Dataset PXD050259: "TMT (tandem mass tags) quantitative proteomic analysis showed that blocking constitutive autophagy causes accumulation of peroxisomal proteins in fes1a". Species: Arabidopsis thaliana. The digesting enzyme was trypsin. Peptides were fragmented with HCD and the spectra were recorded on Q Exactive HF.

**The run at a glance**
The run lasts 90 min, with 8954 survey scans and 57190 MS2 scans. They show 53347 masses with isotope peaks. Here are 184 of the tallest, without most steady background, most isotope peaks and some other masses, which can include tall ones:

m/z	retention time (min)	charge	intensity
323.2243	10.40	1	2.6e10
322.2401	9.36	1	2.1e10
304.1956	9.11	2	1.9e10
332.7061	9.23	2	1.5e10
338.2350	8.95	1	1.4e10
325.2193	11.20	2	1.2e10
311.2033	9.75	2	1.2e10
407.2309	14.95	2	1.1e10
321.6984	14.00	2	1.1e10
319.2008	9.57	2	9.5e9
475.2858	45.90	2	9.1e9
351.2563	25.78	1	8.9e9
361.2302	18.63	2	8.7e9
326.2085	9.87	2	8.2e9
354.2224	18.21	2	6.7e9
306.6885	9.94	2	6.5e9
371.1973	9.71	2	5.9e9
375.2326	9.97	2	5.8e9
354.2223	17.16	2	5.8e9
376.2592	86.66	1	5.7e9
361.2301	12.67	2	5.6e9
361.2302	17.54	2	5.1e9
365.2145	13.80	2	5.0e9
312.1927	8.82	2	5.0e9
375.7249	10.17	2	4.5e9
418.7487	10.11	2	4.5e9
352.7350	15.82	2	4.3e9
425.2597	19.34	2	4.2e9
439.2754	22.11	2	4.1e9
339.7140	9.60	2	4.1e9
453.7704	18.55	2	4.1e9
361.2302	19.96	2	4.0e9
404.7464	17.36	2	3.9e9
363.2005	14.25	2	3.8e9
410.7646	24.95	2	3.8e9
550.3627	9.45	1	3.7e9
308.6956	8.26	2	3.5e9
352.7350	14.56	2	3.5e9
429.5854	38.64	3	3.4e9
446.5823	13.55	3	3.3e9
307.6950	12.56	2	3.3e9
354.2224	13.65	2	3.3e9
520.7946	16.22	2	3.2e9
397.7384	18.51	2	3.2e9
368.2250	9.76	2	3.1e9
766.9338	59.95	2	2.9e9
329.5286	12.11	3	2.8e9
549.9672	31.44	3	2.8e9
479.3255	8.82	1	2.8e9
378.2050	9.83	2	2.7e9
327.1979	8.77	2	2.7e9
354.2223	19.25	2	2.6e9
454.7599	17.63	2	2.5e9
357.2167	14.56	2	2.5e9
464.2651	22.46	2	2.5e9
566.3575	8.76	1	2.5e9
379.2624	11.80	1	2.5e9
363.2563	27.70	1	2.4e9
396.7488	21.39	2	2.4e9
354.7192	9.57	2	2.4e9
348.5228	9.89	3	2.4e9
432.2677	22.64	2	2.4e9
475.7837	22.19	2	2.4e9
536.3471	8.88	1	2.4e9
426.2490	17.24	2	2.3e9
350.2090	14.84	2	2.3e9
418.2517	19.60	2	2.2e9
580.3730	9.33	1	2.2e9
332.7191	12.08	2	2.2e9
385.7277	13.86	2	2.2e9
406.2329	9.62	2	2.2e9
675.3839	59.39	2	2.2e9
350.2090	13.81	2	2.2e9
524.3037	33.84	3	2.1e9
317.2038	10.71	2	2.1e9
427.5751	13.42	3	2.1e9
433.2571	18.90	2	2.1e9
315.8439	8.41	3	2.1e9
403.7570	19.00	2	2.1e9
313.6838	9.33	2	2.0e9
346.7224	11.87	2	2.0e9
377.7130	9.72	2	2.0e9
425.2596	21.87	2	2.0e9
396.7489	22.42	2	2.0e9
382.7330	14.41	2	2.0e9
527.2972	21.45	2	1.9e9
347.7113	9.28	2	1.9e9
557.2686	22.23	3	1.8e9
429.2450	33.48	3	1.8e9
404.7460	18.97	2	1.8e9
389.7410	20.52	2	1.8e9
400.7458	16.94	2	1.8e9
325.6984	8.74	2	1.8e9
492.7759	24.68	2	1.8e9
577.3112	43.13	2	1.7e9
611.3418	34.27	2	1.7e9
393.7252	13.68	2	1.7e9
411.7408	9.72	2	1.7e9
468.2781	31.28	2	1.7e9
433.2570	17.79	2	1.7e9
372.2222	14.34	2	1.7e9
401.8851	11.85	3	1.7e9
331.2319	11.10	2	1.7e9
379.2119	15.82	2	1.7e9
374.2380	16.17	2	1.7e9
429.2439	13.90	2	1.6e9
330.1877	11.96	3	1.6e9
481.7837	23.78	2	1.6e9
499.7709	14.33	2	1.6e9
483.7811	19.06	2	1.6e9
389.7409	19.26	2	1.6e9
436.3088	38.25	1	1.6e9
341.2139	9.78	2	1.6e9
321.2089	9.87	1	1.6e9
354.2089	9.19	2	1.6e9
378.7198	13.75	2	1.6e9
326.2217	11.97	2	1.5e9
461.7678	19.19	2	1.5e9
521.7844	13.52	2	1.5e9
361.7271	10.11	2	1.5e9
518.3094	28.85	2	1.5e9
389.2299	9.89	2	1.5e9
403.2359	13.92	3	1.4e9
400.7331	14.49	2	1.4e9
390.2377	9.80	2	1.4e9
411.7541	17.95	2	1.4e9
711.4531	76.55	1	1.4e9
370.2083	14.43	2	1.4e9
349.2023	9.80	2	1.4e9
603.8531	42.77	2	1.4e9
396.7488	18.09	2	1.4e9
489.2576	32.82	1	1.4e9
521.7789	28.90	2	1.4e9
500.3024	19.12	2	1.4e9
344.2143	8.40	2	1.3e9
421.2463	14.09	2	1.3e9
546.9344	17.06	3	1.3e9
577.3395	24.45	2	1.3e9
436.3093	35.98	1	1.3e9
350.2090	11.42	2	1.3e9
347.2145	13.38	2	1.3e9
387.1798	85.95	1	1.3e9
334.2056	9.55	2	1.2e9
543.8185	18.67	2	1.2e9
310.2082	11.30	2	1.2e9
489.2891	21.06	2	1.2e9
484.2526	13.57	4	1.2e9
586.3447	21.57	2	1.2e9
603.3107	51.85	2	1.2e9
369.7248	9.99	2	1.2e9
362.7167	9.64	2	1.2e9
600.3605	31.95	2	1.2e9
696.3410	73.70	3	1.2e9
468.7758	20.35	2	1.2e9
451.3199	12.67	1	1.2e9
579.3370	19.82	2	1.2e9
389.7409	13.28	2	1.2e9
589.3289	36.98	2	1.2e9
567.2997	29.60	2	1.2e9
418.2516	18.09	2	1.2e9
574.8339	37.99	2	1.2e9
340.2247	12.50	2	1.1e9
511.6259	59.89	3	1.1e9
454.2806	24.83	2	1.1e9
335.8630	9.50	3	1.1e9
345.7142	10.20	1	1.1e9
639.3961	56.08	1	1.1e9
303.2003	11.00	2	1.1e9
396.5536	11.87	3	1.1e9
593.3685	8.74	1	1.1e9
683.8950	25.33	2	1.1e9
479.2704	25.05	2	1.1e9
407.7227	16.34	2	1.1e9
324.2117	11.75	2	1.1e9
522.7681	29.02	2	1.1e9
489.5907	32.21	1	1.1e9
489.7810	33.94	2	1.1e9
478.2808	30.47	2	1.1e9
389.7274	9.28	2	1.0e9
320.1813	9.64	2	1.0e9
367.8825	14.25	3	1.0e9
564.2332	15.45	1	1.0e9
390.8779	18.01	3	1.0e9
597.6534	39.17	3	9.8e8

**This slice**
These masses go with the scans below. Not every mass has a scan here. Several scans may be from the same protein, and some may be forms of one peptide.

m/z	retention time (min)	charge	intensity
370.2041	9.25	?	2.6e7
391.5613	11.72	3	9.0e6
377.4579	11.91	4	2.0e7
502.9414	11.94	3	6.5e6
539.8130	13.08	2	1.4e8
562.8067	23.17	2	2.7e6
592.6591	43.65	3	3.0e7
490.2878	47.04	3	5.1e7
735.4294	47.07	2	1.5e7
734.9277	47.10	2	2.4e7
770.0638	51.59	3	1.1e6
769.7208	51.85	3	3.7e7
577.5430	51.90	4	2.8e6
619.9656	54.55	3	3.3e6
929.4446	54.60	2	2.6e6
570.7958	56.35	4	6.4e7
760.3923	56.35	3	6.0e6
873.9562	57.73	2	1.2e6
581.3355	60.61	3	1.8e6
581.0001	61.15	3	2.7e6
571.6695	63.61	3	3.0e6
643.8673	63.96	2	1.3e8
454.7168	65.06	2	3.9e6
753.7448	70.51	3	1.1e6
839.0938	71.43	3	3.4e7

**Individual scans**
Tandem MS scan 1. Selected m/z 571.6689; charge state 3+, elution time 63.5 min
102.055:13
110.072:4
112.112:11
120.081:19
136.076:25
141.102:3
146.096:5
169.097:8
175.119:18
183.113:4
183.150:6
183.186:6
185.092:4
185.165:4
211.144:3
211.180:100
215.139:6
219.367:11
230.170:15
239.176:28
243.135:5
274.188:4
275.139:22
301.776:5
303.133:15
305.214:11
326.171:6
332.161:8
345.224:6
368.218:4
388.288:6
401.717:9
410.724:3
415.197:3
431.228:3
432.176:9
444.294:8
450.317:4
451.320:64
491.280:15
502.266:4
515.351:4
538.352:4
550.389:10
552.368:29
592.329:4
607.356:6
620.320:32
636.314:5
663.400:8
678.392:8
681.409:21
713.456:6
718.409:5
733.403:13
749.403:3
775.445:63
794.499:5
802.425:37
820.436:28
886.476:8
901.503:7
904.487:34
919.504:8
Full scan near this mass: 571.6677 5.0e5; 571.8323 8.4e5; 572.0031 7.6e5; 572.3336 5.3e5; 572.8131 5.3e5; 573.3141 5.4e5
Explained peaks:
y1	451.320
y2	552.368
y3	681.409
y4	794.499
b2	491.280
b3	620.320
b4	733.403
b5	820.436
b6	919.504
y3-H2O	663.400
b5-H2O	802.425
a3	592.329
immonium E	102.055
cleaved tag	305.214
Possible sequences:
1. [TMTpro]-GEELSVIETK[TMTpro], 0.99

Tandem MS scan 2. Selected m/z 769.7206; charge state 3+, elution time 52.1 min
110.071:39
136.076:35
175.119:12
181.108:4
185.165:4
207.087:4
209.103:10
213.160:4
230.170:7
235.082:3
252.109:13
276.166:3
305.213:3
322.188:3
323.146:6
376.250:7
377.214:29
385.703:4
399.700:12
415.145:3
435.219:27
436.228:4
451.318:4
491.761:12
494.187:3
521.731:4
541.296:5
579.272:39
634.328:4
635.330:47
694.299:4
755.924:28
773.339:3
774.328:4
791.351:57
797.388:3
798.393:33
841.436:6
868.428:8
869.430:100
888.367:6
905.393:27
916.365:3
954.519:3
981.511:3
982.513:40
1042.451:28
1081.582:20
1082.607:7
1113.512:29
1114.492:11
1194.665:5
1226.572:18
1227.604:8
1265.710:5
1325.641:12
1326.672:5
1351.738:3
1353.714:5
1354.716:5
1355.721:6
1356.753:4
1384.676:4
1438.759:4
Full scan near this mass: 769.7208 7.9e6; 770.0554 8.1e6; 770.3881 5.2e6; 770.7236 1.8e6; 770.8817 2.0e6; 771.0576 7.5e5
Explained peaks:
y1	175.119
y2	276.166
y3	377.214
y5	579.272
y6	694.299
y7	791.351
y8	905.393
y9	1042.451
y9++	521.731
y11	1226.572
y12	1325.641
b1	376.250
b4	635.330
b5	798.393
b6	869.430
b7	982.513
b8	1081.582
b9	1194.665
b10	1265.710
y7-H2O	773.339
y7-NH3	774.328
y8-NH3	888.367
a6	841.436
a7	954.519
internal AH-CO	181.108
internal IV-CO	185.165
internal AH	209.103
internal IV	213.160
internal HN	252.109
internal IAH	322.188
internal AHN	323.146
internal PDSD	415.145
internal IAHN	436.228
immonium H	110.071
immonium Y	136.076
cleaved tag	305.213
Possible sequences:
1. [TMTpro]-ASGDYAIVIAHNPDSDTTR, 0.99

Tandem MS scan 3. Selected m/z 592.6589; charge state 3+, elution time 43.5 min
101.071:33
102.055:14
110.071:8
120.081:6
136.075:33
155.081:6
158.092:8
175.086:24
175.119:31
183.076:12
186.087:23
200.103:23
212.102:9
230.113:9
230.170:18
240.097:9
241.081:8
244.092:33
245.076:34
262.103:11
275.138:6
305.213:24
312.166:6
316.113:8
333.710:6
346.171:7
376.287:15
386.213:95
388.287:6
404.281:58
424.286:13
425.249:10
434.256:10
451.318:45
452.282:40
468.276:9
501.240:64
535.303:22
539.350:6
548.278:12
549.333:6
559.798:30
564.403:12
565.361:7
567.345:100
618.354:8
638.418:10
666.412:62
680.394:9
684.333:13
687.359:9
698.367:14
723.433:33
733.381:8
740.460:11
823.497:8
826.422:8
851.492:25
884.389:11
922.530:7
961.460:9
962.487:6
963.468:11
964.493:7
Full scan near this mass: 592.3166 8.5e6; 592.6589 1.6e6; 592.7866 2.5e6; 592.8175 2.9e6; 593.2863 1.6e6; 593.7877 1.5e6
Explained peaks:
y1	451.318
y2	564.403
b1	434.256
b2	535.303
b3	698.367
b4	826.422
immonium Q	101.071
immonium E	102.055
immonium Y	136.075
cleaved tag	305.213
Possible sequences:
1. [TMTpro]-ETYQEEQLK[TMTpro], 0.75

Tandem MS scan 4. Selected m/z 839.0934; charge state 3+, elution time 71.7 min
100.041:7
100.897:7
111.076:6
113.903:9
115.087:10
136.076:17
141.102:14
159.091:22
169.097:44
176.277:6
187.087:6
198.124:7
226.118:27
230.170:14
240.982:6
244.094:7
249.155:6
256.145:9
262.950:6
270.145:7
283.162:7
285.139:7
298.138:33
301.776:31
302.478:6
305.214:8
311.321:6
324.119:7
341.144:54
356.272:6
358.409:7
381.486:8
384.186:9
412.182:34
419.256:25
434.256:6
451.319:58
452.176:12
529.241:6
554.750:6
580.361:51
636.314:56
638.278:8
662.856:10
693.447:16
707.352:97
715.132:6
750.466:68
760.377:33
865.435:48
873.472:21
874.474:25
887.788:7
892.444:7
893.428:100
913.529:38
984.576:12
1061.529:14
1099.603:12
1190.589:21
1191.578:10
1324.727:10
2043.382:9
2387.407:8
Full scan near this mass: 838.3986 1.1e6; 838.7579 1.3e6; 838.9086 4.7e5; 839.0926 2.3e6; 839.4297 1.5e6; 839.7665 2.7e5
Explained peaks:
y1	451.319
y2	580.361
y3	693.447
y4	750.466
y5	913.529
y6	984.576
y7	1099.603
y9++	662.856
b1	434.256
b3	636.314
b4	707.352
b5	893.428
b7	1061.529
a5	865.435
internal PA-CO	141.102
internal PA	169.097
internal PQ-CO	198.124
internal PQ	226.118
internal QD	244.094
internal PAE	298.138
internal PQD	341.144
internal PQDA	412.182
internal PAEPQD	638.278
immonium Y	136.076
immonium W	159.091
cleaved tag	305.214
Possible sequences:
1. [TMTpro]-ESDAWPAEPQDAYGLEK[TMTpro] as its M+1 isotope, 0.99

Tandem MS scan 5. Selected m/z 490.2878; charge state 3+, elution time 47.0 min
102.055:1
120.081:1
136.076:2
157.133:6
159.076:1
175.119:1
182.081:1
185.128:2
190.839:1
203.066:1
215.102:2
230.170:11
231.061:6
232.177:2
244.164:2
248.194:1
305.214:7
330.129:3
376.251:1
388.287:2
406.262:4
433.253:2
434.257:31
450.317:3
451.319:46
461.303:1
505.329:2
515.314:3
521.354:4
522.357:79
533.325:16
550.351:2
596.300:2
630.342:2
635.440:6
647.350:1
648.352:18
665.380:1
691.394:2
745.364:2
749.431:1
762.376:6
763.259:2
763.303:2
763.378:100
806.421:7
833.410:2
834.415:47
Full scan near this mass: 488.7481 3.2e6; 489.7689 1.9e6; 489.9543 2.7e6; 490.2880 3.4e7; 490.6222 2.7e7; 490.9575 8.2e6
Explained peaks:
y1	451.319
y2	522.357
y3	635.440
b1	434.257
b2	533.325
b3	648.352
b4	763.378
b5	834.415
b2-H2O	515.314
b3-H2O	630.342
b4-H2O	745.364
a1	406.262
a2	505.329
a5	806.421
internal AI-CO	157.133
internal AI	185.128
internal DD-CO	203.066
internal VD	215.102
internal DD	231.061
internal VDD	330.129
immonium E	102.055
cleaved tag	305.214
Possible sequences:
1. [TMTpro]-EVDDAIAK[TMTpro], 0.99

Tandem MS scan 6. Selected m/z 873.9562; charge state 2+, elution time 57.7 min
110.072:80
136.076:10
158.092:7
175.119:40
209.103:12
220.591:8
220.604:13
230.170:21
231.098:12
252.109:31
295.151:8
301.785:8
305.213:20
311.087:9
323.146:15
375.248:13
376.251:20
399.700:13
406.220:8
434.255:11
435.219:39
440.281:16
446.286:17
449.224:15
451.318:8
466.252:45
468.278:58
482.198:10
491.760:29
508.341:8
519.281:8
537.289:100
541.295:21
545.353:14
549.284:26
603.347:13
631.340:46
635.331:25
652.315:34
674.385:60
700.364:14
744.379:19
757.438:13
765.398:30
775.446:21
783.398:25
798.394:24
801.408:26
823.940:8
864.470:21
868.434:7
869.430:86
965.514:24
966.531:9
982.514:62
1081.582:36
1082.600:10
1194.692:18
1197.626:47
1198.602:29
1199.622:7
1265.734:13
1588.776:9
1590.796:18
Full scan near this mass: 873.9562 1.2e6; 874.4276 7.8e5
Compared with scan 2, this peptide measures about 560.24 Da lighter. Recurring here: scan 2's b1, b4, b5, b6, b7 and b8. Moved by the same mass: scan 2's y9 to 482.198 (y4 here).
Explained peaks:
y2	231.098
y4	482.198
b1	376.251
b4	635.331
b5	798.394
b6	869.430
b7	982.514
b8	1081.582
y9-H2O++	466.252
internal AHN	323.146
immonium H	110.072
immonium Y	136.076
cleaved tag	305.213
Possible sequences:
1. [TMTpro]-ASGDYAIVIAHNPD, 0.99

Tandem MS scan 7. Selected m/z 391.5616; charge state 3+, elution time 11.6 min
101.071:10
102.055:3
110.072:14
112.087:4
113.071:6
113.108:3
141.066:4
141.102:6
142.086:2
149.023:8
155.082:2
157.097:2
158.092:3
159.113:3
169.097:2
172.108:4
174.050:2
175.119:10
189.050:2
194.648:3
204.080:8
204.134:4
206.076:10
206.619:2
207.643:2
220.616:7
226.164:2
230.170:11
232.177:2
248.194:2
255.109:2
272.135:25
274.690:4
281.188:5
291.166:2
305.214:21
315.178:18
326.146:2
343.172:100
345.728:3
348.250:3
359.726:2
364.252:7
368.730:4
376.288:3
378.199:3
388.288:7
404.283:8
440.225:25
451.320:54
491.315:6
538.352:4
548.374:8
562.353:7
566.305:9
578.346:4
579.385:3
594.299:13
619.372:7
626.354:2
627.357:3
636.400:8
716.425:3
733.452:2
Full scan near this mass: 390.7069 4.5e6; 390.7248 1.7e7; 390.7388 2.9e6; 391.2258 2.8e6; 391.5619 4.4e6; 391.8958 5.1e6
Explained peaks:
y1	451.320
y1++	226.164
y3	636.400
y4	733.452
b2	272.135
b3	343.172
b4	440.225
b4++	220.616
b6	594.299
y2-NH3	562.353
y3-NH3	619.372
y4-NH3	716.425
b2-NH3	255.109
b3-NH3	326.146
a3	315.178
a6	566.305
internal AP-CO	141.102
internal PG	155.082
internal AP	169.097
immonium Q	101.071
immonium R-NH3	112.087
cleaved tag	305.214
Possible sequences:
1. RDAPPGQK[TMTpro], 0.99

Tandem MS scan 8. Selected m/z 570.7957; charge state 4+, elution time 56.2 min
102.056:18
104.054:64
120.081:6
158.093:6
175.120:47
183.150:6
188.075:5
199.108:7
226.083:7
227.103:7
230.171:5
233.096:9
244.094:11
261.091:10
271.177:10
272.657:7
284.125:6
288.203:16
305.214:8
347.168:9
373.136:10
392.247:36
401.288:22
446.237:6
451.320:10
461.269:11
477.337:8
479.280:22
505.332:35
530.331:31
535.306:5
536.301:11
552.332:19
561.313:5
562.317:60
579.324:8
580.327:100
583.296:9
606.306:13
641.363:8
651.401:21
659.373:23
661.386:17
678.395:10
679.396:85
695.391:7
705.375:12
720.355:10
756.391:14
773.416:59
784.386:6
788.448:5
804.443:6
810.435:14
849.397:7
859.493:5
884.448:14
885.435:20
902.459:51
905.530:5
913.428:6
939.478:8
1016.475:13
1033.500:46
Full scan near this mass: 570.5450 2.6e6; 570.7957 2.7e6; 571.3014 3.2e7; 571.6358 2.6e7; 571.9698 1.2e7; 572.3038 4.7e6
Explained peaks:
y1	175.120
y3	347.168
y4	446.237
y5	583.296
y6	720.355
y7	849.397
b1	392.247
b2	505.332
b5	788.448
b6	859.493
y1-NH3	158.093
a2	477.337
immonium E	102.056
cleaved tag	305.214
Possible sequences:
1. [TMTpro]-SIPEGAVVC[Carbamidomethyl]NVEHHVGDR as its M+1 isotope, 0.98

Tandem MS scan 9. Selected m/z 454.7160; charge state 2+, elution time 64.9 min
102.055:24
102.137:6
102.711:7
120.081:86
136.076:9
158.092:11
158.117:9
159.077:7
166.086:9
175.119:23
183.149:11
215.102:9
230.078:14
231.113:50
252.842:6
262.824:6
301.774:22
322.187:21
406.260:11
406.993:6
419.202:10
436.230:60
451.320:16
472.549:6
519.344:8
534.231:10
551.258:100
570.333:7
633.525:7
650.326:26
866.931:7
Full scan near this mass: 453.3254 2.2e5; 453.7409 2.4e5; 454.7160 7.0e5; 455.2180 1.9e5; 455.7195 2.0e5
Explained peaks: none made
Possible sequences: no confident match

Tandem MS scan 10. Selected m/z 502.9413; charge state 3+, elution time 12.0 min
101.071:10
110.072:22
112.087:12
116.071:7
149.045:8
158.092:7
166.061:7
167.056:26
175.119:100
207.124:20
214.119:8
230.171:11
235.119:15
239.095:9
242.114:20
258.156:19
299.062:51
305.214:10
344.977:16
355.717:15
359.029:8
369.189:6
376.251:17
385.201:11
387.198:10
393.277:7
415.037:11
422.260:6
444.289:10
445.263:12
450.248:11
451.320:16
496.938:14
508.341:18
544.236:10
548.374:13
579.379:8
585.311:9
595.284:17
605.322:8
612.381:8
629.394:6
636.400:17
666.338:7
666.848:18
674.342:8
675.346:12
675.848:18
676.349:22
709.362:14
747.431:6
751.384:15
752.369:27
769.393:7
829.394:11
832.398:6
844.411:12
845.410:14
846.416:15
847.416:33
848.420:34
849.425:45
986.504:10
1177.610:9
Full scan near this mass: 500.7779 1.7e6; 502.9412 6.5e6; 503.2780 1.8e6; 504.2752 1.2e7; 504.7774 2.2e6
Explained peaks:
y1	175.119
y3	387.198
y6	769.393
y6++	385.201
b1	376.251
b9++	666.848
y1-NH3	158.092
y3-H2O	369.189
y6-H2O	751.384
y6-NH3	752.369
precursor-H2O+++	496.938
internal PERPD	595.284
immonium Q	101.071
immonium H	110.072
immonium R-NH3	112.087
cleaved tag	305.214
Possible sequences:
1. [TMTpro]-AQPHPERPDR, 0.60

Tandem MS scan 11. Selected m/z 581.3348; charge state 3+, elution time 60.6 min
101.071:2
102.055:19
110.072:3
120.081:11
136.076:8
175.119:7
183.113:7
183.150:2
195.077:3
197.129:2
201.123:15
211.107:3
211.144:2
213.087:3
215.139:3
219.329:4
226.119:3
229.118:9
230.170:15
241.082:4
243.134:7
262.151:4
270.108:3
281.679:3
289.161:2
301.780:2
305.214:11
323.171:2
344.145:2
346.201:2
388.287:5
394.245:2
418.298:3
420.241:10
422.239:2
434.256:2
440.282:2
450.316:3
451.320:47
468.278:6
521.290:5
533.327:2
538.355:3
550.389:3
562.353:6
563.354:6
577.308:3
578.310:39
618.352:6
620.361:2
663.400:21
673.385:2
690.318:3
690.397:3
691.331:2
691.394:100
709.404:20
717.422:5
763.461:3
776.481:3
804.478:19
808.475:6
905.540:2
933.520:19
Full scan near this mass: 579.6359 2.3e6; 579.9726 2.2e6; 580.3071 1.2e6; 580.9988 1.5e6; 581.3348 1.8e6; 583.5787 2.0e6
Explained peaks:
y1	451.320
y3	709.404
y4	808.475
b1	420.241
b2	521.290
b3	578.310
b4	691.394
b5	804.478
b6	933.520
y2-H2O	562.353
y2-H2O++	281.679
y3-H2O++	346.201
b4-H2O	673.385
a4	663.400
a5	776.481
internal EV-CO	201.123
internal EV-H2O	211.107
internal IE-CO	215.139
internal EV	229.118
internal IE	243.134
immonium E	102.055
cleaved tag	305.214
y2-H2O 13C	563.354
Possible sequences:
1. [TMTpro]-DTGLIEVEEK[TMTpro] as its M+1 isotope, 0.99

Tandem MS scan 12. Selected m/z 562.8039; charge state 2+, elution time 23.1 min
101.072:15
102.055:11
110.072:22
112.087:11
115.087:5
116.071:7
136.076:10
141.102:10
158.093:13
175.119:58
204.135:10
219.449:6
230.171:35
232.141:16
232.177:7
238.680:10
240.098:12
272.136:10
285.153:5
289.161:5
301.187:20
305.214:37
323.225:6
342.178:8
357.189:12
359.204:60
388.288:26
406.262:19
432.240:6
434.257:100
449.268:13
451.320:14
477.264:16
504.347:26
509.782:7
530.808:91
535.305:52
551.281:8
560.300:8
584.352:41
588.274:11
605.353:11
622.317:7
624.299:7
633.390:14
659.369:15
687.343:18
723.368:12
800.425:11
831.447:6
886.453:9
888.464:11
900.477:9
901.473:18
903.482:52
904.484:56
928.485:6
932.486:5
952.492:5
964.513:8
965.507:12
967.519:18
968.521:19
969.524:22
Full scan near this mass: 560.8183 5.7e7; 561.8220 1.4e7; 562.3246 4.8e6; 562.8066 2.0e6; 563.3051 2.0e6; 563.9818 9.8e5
Explained peaks:
y1	175.119
y2	289.161
b2	477.264
b3	624.299
b4	723.368
y1-NH3	158.093
y2-NH3	272.136
y5-CH4SO	584.352
b3-CH4SO	560.300
b4-CH4SO	659.369
b6-H2O	932.486
a2	449.268
precursor-CH4SO++	530.808
immonium R-NH3	112.087
cleaved tag	305.214
Possible sequences:
1. [TMTpro]-GDM[Oxidation]VINR, 0.80

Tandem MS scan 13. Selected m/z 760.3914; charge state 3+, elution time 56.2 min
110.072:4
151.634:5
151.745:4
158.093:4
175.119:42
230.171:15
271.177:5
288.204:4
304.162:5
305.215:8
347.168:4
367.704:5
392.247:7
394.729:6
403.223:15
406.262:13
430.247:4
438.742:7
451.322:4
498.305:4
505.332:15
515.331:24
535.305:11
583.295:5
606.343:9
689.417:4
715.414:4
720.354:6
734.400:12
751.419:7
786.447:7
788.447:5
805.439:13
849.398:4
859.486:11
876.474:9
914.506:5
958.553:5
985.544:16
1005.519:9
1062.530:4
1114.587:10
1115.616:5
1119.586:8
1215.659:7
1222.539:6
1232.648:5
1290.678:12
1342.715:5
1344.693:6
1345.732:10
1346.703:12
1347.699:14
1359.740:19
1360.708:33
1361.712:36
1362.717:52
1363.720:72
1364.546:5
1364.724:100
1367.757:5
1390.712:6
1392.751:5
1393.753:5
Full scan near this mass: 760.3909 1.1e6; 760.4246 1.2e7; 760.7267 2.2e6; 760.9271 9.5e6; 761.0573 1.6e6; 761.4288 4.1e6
Explained peaks:
y1	175.119
y3	347.168
y5	583.295
y6	720.354
y7	849.398
y10	1222.539
b1	392.247
b2	505.332
b5	788.447
b6	859.486
b7	958.553
y1-NH3	158.093
immonium H	110.072
cleaved tag	305.215
Possible sequences:
1. [TMTpro]-SIPEGAVVC[Carbamidomethyl]NVEHHVGDR, 0.90
Looks chimeric with: [TMTpro]-TEAQAAENLIR [z=2] - y2 288.204, y4 515.331, b2 535.305, b3 606.343, y6 715.414, b4 734.400, y7 786.447, b5 805.439, b6 876.474, y8 914.506, y9 985.544, b7 1005.519, y10 1114.587, b9 1232.648, b10 1345.732

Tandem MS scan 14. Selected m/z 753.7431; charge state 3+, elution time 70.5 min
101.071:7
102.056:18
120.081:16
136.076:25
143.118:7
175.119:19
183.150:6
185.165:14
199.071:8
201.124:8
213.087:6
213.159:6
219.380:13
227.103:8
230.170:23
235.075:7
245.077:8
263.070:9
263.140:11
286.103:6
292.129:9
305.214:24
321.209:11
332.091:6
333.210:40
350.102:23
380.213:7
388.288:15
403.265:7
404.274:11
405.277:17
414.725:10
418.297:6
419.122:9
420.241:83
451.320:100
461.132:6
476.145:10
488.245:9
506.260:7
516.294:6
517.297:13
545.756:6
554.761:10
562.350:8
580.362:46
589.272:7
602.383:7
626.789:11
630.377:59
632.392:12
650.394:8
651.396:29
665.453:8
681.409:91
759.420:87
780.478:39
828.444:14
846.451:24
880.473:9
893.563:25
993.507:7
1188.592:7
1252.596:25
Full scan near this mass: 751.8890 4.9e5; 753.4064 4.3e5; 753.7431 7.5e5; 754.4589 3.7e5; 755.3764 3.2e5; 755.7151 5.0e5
Explained peaks:
y1	451.320
y2	580.362
y3	681.409
y4	780.478
y5	893.563
b1	420.241
b2	517.297
b3	630.377
b4	759.420
b5	846.451
y2-H2O	562.350
b5-H2O	828.444
a3	602.383
internal LV-CO	185.165
internal VT	201.124
internal LV	213.159
internal SM[Oxidation]	235.075
internal M[Oxidation]D	263.070
internal SM[Oxidation]D-H2O	332.091
internal SM[Oxidation]D	350.102
immonium E	102.056
cleaved tag	305.214
Possible sequences:
1. [TMTpro]-DPLESM[Oxidation]DSGILVTEK[TMTpro] as its M+1 isotope, 0.99

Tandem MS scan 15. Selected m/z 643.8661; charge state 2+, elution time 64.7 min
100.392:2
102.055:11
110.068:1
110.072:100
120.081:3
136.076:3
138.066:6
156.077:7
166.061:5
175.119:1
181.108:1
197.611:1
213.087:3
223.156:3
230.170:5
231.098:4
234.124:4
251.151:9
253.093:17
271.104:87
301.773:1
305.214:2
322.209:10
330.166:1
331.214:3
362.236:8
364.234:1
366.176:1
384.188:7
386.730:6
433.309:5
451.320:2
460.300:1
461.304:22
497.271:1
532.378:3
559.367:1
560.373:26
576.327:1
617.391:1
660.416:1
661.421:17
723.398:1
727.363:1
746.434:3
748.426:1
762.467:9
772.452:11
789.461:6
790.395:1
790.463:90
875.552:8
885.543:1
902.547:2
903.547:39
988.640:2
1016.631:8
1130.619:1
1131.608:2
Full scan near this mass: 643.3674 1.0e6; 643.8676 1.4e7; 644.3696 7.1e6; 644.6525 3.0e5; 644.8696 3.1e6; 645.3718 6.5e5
Explained peaks:
y2	271.104
y3	384.188
y4	497.271
y6	727.363
b1	362.236
b2	461.304
b3	560.373
b4	661.421
b5	790.463
b6	903.547
b7	1016.631
y2-H2O	253.093
y3-H2O	366.176
b5-H2O	772.452
b6-H2O	885.543
a2	433.309
a3	532.378
a5	762.467
a6	875.552
a7	988.640
internal TE-H2O	213.087
internal IH-CO	223.156
internal TE	231.098
internal IH	251.151
internal VTE	330.166
internal IIH	364.234
immonium E	102.055
immonium H	110.072
cleaved tag	305.214
Possible sequences:
1. [TMTpro]-GVVTEIIHD, 0.99

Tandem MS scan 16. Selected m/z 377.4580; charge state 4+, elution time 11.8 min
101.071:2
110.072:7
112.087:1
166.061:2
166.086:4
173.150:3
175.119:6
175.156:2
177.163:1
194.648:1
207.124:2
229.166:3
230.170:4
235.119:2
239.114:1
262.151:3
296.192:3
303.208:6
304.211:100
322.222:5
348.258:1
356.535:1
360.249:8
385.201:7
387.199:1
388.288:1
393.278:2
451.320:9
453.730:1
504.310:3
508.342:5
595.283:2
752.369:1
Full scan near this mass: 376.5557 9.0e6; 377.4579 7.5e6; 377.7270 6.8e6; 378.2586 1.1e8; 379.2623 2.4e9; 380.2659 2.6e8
Explained peaks:
y1	175.119
y3	387.199
y6++	385.201
y7++	453.730
b2	504.310
y6-NH3	752.369
a1	348.258
immonium Q	101.071
immonium H	110.072
immonium R-NH3	112.087
Possible sequences:
1. [TMTpro]-AQPHPERPDR, 0.90

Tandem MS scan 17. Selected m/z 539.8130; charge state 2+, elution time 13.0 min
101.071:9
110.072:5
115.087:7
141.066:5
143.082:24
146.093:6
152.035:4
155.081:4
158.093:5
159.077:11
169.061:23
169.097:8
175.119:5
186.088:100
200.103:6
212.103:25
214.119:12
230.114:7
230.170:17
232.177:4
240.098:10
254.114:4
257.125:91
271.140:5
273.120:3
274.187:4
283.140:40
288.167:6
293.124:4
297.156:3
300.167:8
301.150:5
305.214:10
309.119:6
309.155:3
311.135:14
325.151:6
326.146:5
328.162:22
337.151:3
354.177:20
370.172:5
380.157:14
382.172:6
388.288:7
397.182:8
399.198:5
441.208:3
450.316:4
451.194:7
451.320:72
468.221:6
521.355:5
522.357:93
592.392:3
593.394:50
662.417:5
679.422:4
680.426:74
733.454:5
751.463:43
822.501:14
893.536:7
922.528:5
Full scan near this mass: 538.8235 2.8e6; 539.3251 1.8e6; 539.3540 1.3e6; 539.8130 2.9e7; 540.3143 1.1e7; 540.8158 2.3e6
Explained peaks:
y1	451.320
y2	522.357
y3	593.394
y4	680.426
y5	751.463
y6	822.501
y7	893.536
b2	186.088
b3	257.125
b4	328.162
b5	399.198
y4-H2O	662.417
y5-H2O	733.454
b2-NH3	169.061
b3-NH3	240.098
b4-NH3	311.135
b5-NH3	382.172
b6-H2O	468.221
a2	158.093
a4	300.167
internal AA-CO	115.087
internal AS-H2O	141.066
internal AA	143.082
internal AS	159.077
internal QA	200.103
internal AAS-H2O	212.103
internal AAA	214.119
internal AAS	230.114
internal QAA	271.140
internal AAAS	301.150
immonium Q	101.071
cleaved tag	305.214
Possible sequences:
1. GQAAASAAK[TMTpro], 0.99

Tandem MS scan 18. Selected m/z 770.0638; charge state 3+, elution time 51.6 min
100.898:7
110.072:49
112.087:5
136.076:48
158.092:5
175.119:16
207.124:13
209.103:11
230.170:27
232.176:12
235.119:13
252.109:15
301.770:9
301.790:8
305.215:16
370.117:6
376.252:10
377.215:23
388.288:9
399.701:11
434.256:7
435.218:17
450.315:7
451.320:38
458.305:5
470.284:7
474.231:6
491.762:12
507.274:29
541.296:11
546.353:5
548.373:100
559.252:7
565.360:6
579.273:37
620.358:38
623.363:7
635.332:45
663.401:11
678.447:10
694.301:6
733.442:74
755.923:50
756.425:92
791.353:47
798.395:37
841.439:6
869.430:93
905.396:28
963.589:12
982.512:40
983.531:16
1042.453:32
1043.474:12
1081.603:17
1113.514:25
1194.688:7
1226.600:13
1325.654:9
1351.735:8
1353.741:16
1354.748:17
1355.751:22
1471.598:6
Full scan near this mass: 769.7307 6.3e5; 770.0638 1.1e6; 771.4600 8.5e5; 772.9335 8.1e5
Explained peaks:
y1	175.119
y3	377.215
y5	579.273
y6	694.301
y7	791.353
y8	905.396
y9	1042.453
y12	1325.654
b1	376.252
b4	635.332
b5	798.395
b6	869.430
b7	982.512
y1-NH3	158.092
y4-H2O	474.231
a6	841.439
internal AH	209.103
internal HN	252.109
immonium H	110.072
immonium R-NH3	112.087
immonium Y	136.076
cleaved tag	305.215
Possible sequences:
1. [TMTpro]-ASGDYAIVIAHNPDSDTTR as its M+1 isotope, 0.90

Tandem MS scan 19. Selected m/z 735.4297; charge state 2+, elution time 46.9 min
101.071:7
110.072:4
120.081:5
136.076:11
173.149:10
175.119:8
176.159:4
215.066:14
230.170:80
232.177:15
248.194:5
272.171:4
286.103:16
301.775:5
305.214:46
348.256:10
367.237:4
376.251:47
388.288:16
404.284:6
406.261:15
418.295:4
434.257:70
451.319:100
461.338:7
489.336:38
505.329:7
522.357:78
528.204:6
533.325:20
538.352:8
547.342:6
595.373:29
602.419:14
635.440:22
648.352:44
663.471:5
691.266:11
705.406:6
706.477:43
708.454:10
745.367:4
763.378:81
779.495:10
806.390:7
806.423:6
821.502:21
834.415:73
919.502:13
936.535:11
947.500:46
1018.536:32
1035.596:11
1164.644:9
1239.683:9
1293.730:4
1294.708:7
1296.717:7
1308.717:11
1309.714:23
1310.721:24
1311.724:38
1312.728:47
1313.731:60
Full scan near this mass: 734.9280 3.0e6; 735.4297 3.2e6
Explained peaks:
y1	451.319
y2	522.357
y3	635.440
y4	706.477
y5	821.502
y6	936.535
y7	1035.596
b1	434.257
b2	533.325
b3	648.352
b4	763.378
b5	834.415
b6	947.500
b7	1018.536
y6-NH3	919.502
b4-H2O	745.367
a1	406.261
a2	505.329
a5	806.423
cleaved tag	305.214
Possible sequences:
1. [TMTpro]-EVDDAIAK[TMTpro] as its M+1 isotope, 0.99

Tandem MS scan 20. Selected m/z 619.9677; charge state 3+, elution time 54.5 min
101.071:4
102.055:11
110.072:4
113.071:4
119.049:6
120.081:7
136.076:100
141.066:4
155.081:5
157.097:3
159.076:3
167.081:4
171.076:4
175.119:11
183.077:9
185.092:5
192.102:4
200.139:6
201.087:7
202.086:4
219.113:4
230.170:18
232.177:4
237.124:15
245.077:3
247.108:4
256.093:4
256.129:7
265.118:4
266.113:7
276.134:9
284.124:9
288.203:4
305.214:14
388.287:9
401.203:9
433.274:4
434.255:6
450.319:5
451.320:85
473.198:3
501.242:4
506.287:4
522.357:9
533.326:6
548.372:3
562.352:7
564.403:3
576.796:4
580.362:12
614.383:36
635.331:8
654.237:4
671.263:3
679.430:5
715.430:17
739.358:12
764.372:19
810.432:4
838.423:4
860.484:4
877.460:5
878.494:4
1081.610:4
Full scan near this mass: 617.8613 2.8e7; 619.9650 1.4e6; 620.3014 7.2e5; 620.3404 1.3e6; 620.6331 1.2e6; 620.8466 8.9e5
Explained peaks:
y1	451.320
y2	614.383
y3	715.430
y4	878.494
b2	201.087
b5	473.198
y4-H2O	860.484
y7-NH3++	576.796
b2-H2O	183.077
b3-H2O	284.124
b7-H2O	671.263
internal GT-H2O	141.066
internal GT	159.076
internal YT-CO	237.124
internal YT-H2O	247.108
internal YT	265.118
immonium Y	136.076
cleaved tag	305.214
Possible sequences:
1. [Acetyl]-GTTNGTDYGAYTYK[TMTpro], 0.90

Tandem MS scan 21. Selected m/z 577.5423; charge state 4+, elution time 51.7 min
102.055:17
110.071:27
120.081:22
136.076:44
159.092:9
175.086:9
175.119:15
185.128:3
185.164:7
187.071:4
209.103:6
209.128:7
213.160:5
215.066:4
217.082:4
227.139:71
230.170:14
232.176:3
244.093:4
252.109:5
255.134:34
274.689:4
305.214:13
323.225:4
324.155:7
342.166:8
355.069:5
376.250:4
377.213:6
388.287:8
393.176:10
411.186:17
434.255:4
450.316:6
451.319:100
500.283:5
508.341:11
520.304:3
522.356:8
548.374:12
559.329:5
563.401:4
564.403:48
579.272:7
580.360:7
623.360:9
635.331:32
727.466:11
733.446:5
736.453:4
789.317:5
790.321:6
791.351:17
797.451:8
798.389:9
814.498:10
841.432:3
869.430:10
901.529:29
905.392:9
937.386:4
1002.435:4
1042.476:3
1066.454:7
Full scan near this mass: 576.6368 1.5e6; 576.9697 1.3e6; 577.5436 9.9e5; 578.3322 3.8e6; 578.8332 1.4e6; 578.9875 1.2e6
The same neutral mass as scan 2, in a different charge state and at about the same time. The peaks in common include scan 2's b4, b5, b6, y1, y3, y5, y7 and y8.
Explained peaks:
y1	175.119
y3	377.213
y5	579.272
y7	791.351
y8	905.392
b1	376.250
b3	520.304
b4	635.331
b5	798.389
b6	869.430
a6	841.432
immonium H	110.071
immonium Y	136.076
cleaved tag	305.214
Possible sequences:
1. [TMTpro]-ASGDYAIVIAHNPDSDTTR, 0.99

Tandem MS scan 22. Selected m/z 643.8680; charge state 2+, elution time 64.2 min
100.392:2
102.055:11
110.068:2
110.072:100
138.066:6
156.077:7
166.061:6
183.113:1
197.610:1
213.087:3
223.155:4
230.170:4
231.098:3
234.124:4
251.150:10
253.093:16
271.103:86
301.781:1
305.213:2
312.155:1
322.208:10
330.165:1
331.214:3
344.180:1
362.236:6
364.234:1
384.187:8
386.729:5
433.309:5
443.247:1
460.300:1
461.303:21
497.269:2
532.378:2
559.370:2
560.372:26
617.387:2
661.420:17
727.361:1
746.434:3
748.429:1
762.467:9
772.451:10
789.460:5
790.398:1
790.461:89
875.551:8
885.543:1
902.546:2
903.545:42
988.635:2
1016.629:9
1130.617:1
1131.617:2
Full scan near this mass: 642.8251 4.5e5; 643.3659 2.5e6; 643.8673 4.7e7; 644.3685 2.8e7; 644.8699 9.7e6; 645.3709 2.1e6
Same precursor as scan 15. Recurring here: scan 15's b4, b5, b6, b7, y2, y3, y4 and y6.
Explained peaks:
y2	271.103
y3	384.187
y4	497.269
y6	727.361
b1	362.236
b2	461.303
b3	560.372
b4	661.420
b5	790.461
b6	903.545
b7	1016.629
y2-H2O	253.093
b5-H2O	772.451
b6-H2O	885.543
a2	433.309
a3	532.378
a5	762.467
a6	875.551
a7	988.635
internal TE-H2O	213.087
internal IH-CO	223.155
internal TE	231.098
internal IH	251.150
internal VTE-H2O	312.155
internal VTE	330.165
internal TEI	344.180
internal IIH	364.234
internal VTEI	443.247
immonium E	102.055
immonium H	110.072
cleaved tag	305.213
Possible sequences:
1. [TMTpro]-GVVTEIIHD, 0.99

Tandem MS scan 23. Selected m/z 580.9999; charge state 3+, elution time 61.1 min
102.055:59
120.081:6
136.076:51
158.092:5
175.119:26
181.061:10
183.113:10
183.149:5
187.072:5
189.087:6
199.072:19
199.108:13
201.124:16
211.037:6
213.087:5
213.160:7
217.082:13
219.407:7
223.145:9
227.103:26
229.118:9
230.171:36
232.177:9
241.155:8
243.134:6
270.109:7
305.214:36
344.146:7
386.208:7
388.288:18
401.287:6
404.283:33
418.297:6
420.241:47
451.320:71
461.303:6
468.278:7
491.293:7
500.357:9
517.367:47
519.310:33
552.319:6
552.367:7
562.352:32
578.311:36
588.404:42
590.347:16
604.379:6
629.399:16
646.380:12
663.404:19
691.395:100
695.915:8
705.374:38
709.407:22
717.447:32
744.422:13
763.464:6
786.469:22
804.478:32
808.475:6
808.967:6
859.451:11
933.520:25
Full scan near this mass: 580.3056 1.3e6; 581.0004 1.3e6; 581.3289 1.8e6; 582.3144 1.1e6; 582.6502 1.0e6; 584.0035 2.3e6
Explained peaks:
y1	451.320
y3	709.407
y4	808.475
b1	420.241
b3	578.311
b4	691.395
b5	804.478
b6	933.520
y2-H2O	562.352
b5-H2O	786.469
a4	663.404
immonium E	102.055
cleaved tag	305.214
Possible sequences:
1. [TMTpro]-DTGLIEVEEK[TMTpro], 0.99

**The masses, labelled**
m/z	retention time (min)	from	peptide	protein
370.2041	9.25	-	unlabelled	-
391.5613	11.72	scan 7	RDAPPGQK[TMTpro]	RPL8A
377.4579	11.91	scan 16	[TMTpro]-AQPHPERPDR	HDA15
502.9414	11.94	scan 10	[TMTpro]-AQPHPERPDR (uncertain)	HDA15, if the peptide is right
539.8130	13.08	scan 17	GQAAASAAK[TMTpro]	RPL8A
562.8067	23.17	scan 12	[TMTpro]-GDM[Oxidation]VINR (uncertain)	CHLI2, if the peptide is right
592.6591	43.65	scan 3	[TMTpro]-ETYQEEQLK[TMTpro] (uncertain)	CHLI2, if the peptide is right
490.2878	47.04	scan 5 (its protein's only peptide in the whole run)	[TMTpro]-EVDDAIAK[TMTpro]	E1 ALPHA (rests on one peptide)
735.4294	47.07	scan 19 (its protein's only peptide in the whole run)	[TMTpro]-EVDDAIAK[TMTpro] as its M+1 isotope	E1 ALPHA (rests on one peptide)
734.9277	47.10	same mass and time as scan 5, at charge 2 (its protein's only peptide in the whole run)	[TMTpro]-EVDDAIAK[TMTpro]	E1 ALPHA (rests on one peptide)
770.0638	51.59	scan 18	[TMTpro]-ASGDYAIVIAHNPDSDTTR as its M+1 isotope	RPL8A
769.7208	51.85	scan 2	[TMTpro]-ASGDYAIVIAHNPDSDTTR	RPL8A
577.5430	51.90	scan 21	[TMTpro]-ASGDYAIVIAHNPDSDTTR	RPL8A
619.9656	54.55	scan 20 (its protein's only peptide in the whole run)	[Acetyl]-GTTNGTDYGAYTYK[TMTpro]	At5g28840 (rests on one peptide)
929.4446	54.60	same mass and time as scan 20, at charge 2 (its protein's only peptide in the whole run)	[Acetyl]-GTTNGTDYGAYTYK[TMTpro]	At5g28840 (rests on one peptide)
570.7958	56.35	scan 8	[TMTpro]-SIPEGAVVC[Carbamidomethyl]NVEHHVGDR as its M+1 isotope	RPL8A
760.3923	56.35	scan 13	[TMTpro]-SIPEGAVVC[Carbamidomethyl]NVEHHVGDR	RPL8A
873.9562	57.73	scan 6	[TMTpro]-ASGDYAIVIAHNPD	RPL8A (or a close relative)
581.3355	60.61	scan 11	[TMTpro]-DTGLIEVEEK[TMTpro] as its M+1 isotope	HDA15
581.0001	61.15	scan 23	[TMTpro]-DTGLIEVEEK[TMTpro]	HDA15
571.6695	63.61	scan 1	[TMTpro]-GEELSVIETK[TMTpro]	CHLI2
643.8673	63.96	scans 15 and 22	[TMTpro]-GVVTEIIHD	RPL8A (or a close relative)
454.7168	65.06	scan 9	unlabelled	-
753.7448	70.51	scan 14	[TMTpro]-DPLESM[Oxidation]DSGILVTEK[TMTpro] as its M+1 isotope	CHLI2
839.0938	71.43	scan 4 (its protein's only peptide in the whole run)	[TMTpro]-ESDAWPAEPQDAYGLEK[TMTpro] as its M+1 isotope	At5g28840 (rests on one peptide)

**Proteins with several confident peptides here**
- Scans 1 and 14: 2 peptides of Magnesium-chelatase subunit ChlI-2, chloroplastic (CHLI2, Q5XF33). These scans cover residues 162-171 and 398-412 of its 418 residues. Scans 3 and 12 may belong here too.
- Scans 2, 6, 7, 8, 13, 15, 17, 18, 21 and 22: 6 peptides of Large ribosomal subunit protein uL2z (RPL8A, P46286). These scans cover residues 43-51, 106-123, 129-147, 227-234 and 248-256 of its 258 residues. 2 of the peptides could also come from a close relative.
- Scans 4 and 20: 2 peptides of GDP-mannose 3,5-epimerase (At5g28840, Q93VR3). These scans cover residues 2-15 and 162-178 of its 377 residues.
- Scans 11, 16 and 23: 2 peptides of Histone deacetylase 15 (HDA15, Q8GXJ1). These scans cover residues 130-139 and 168-177 of its 552 residues. Scan 10 may belong here too.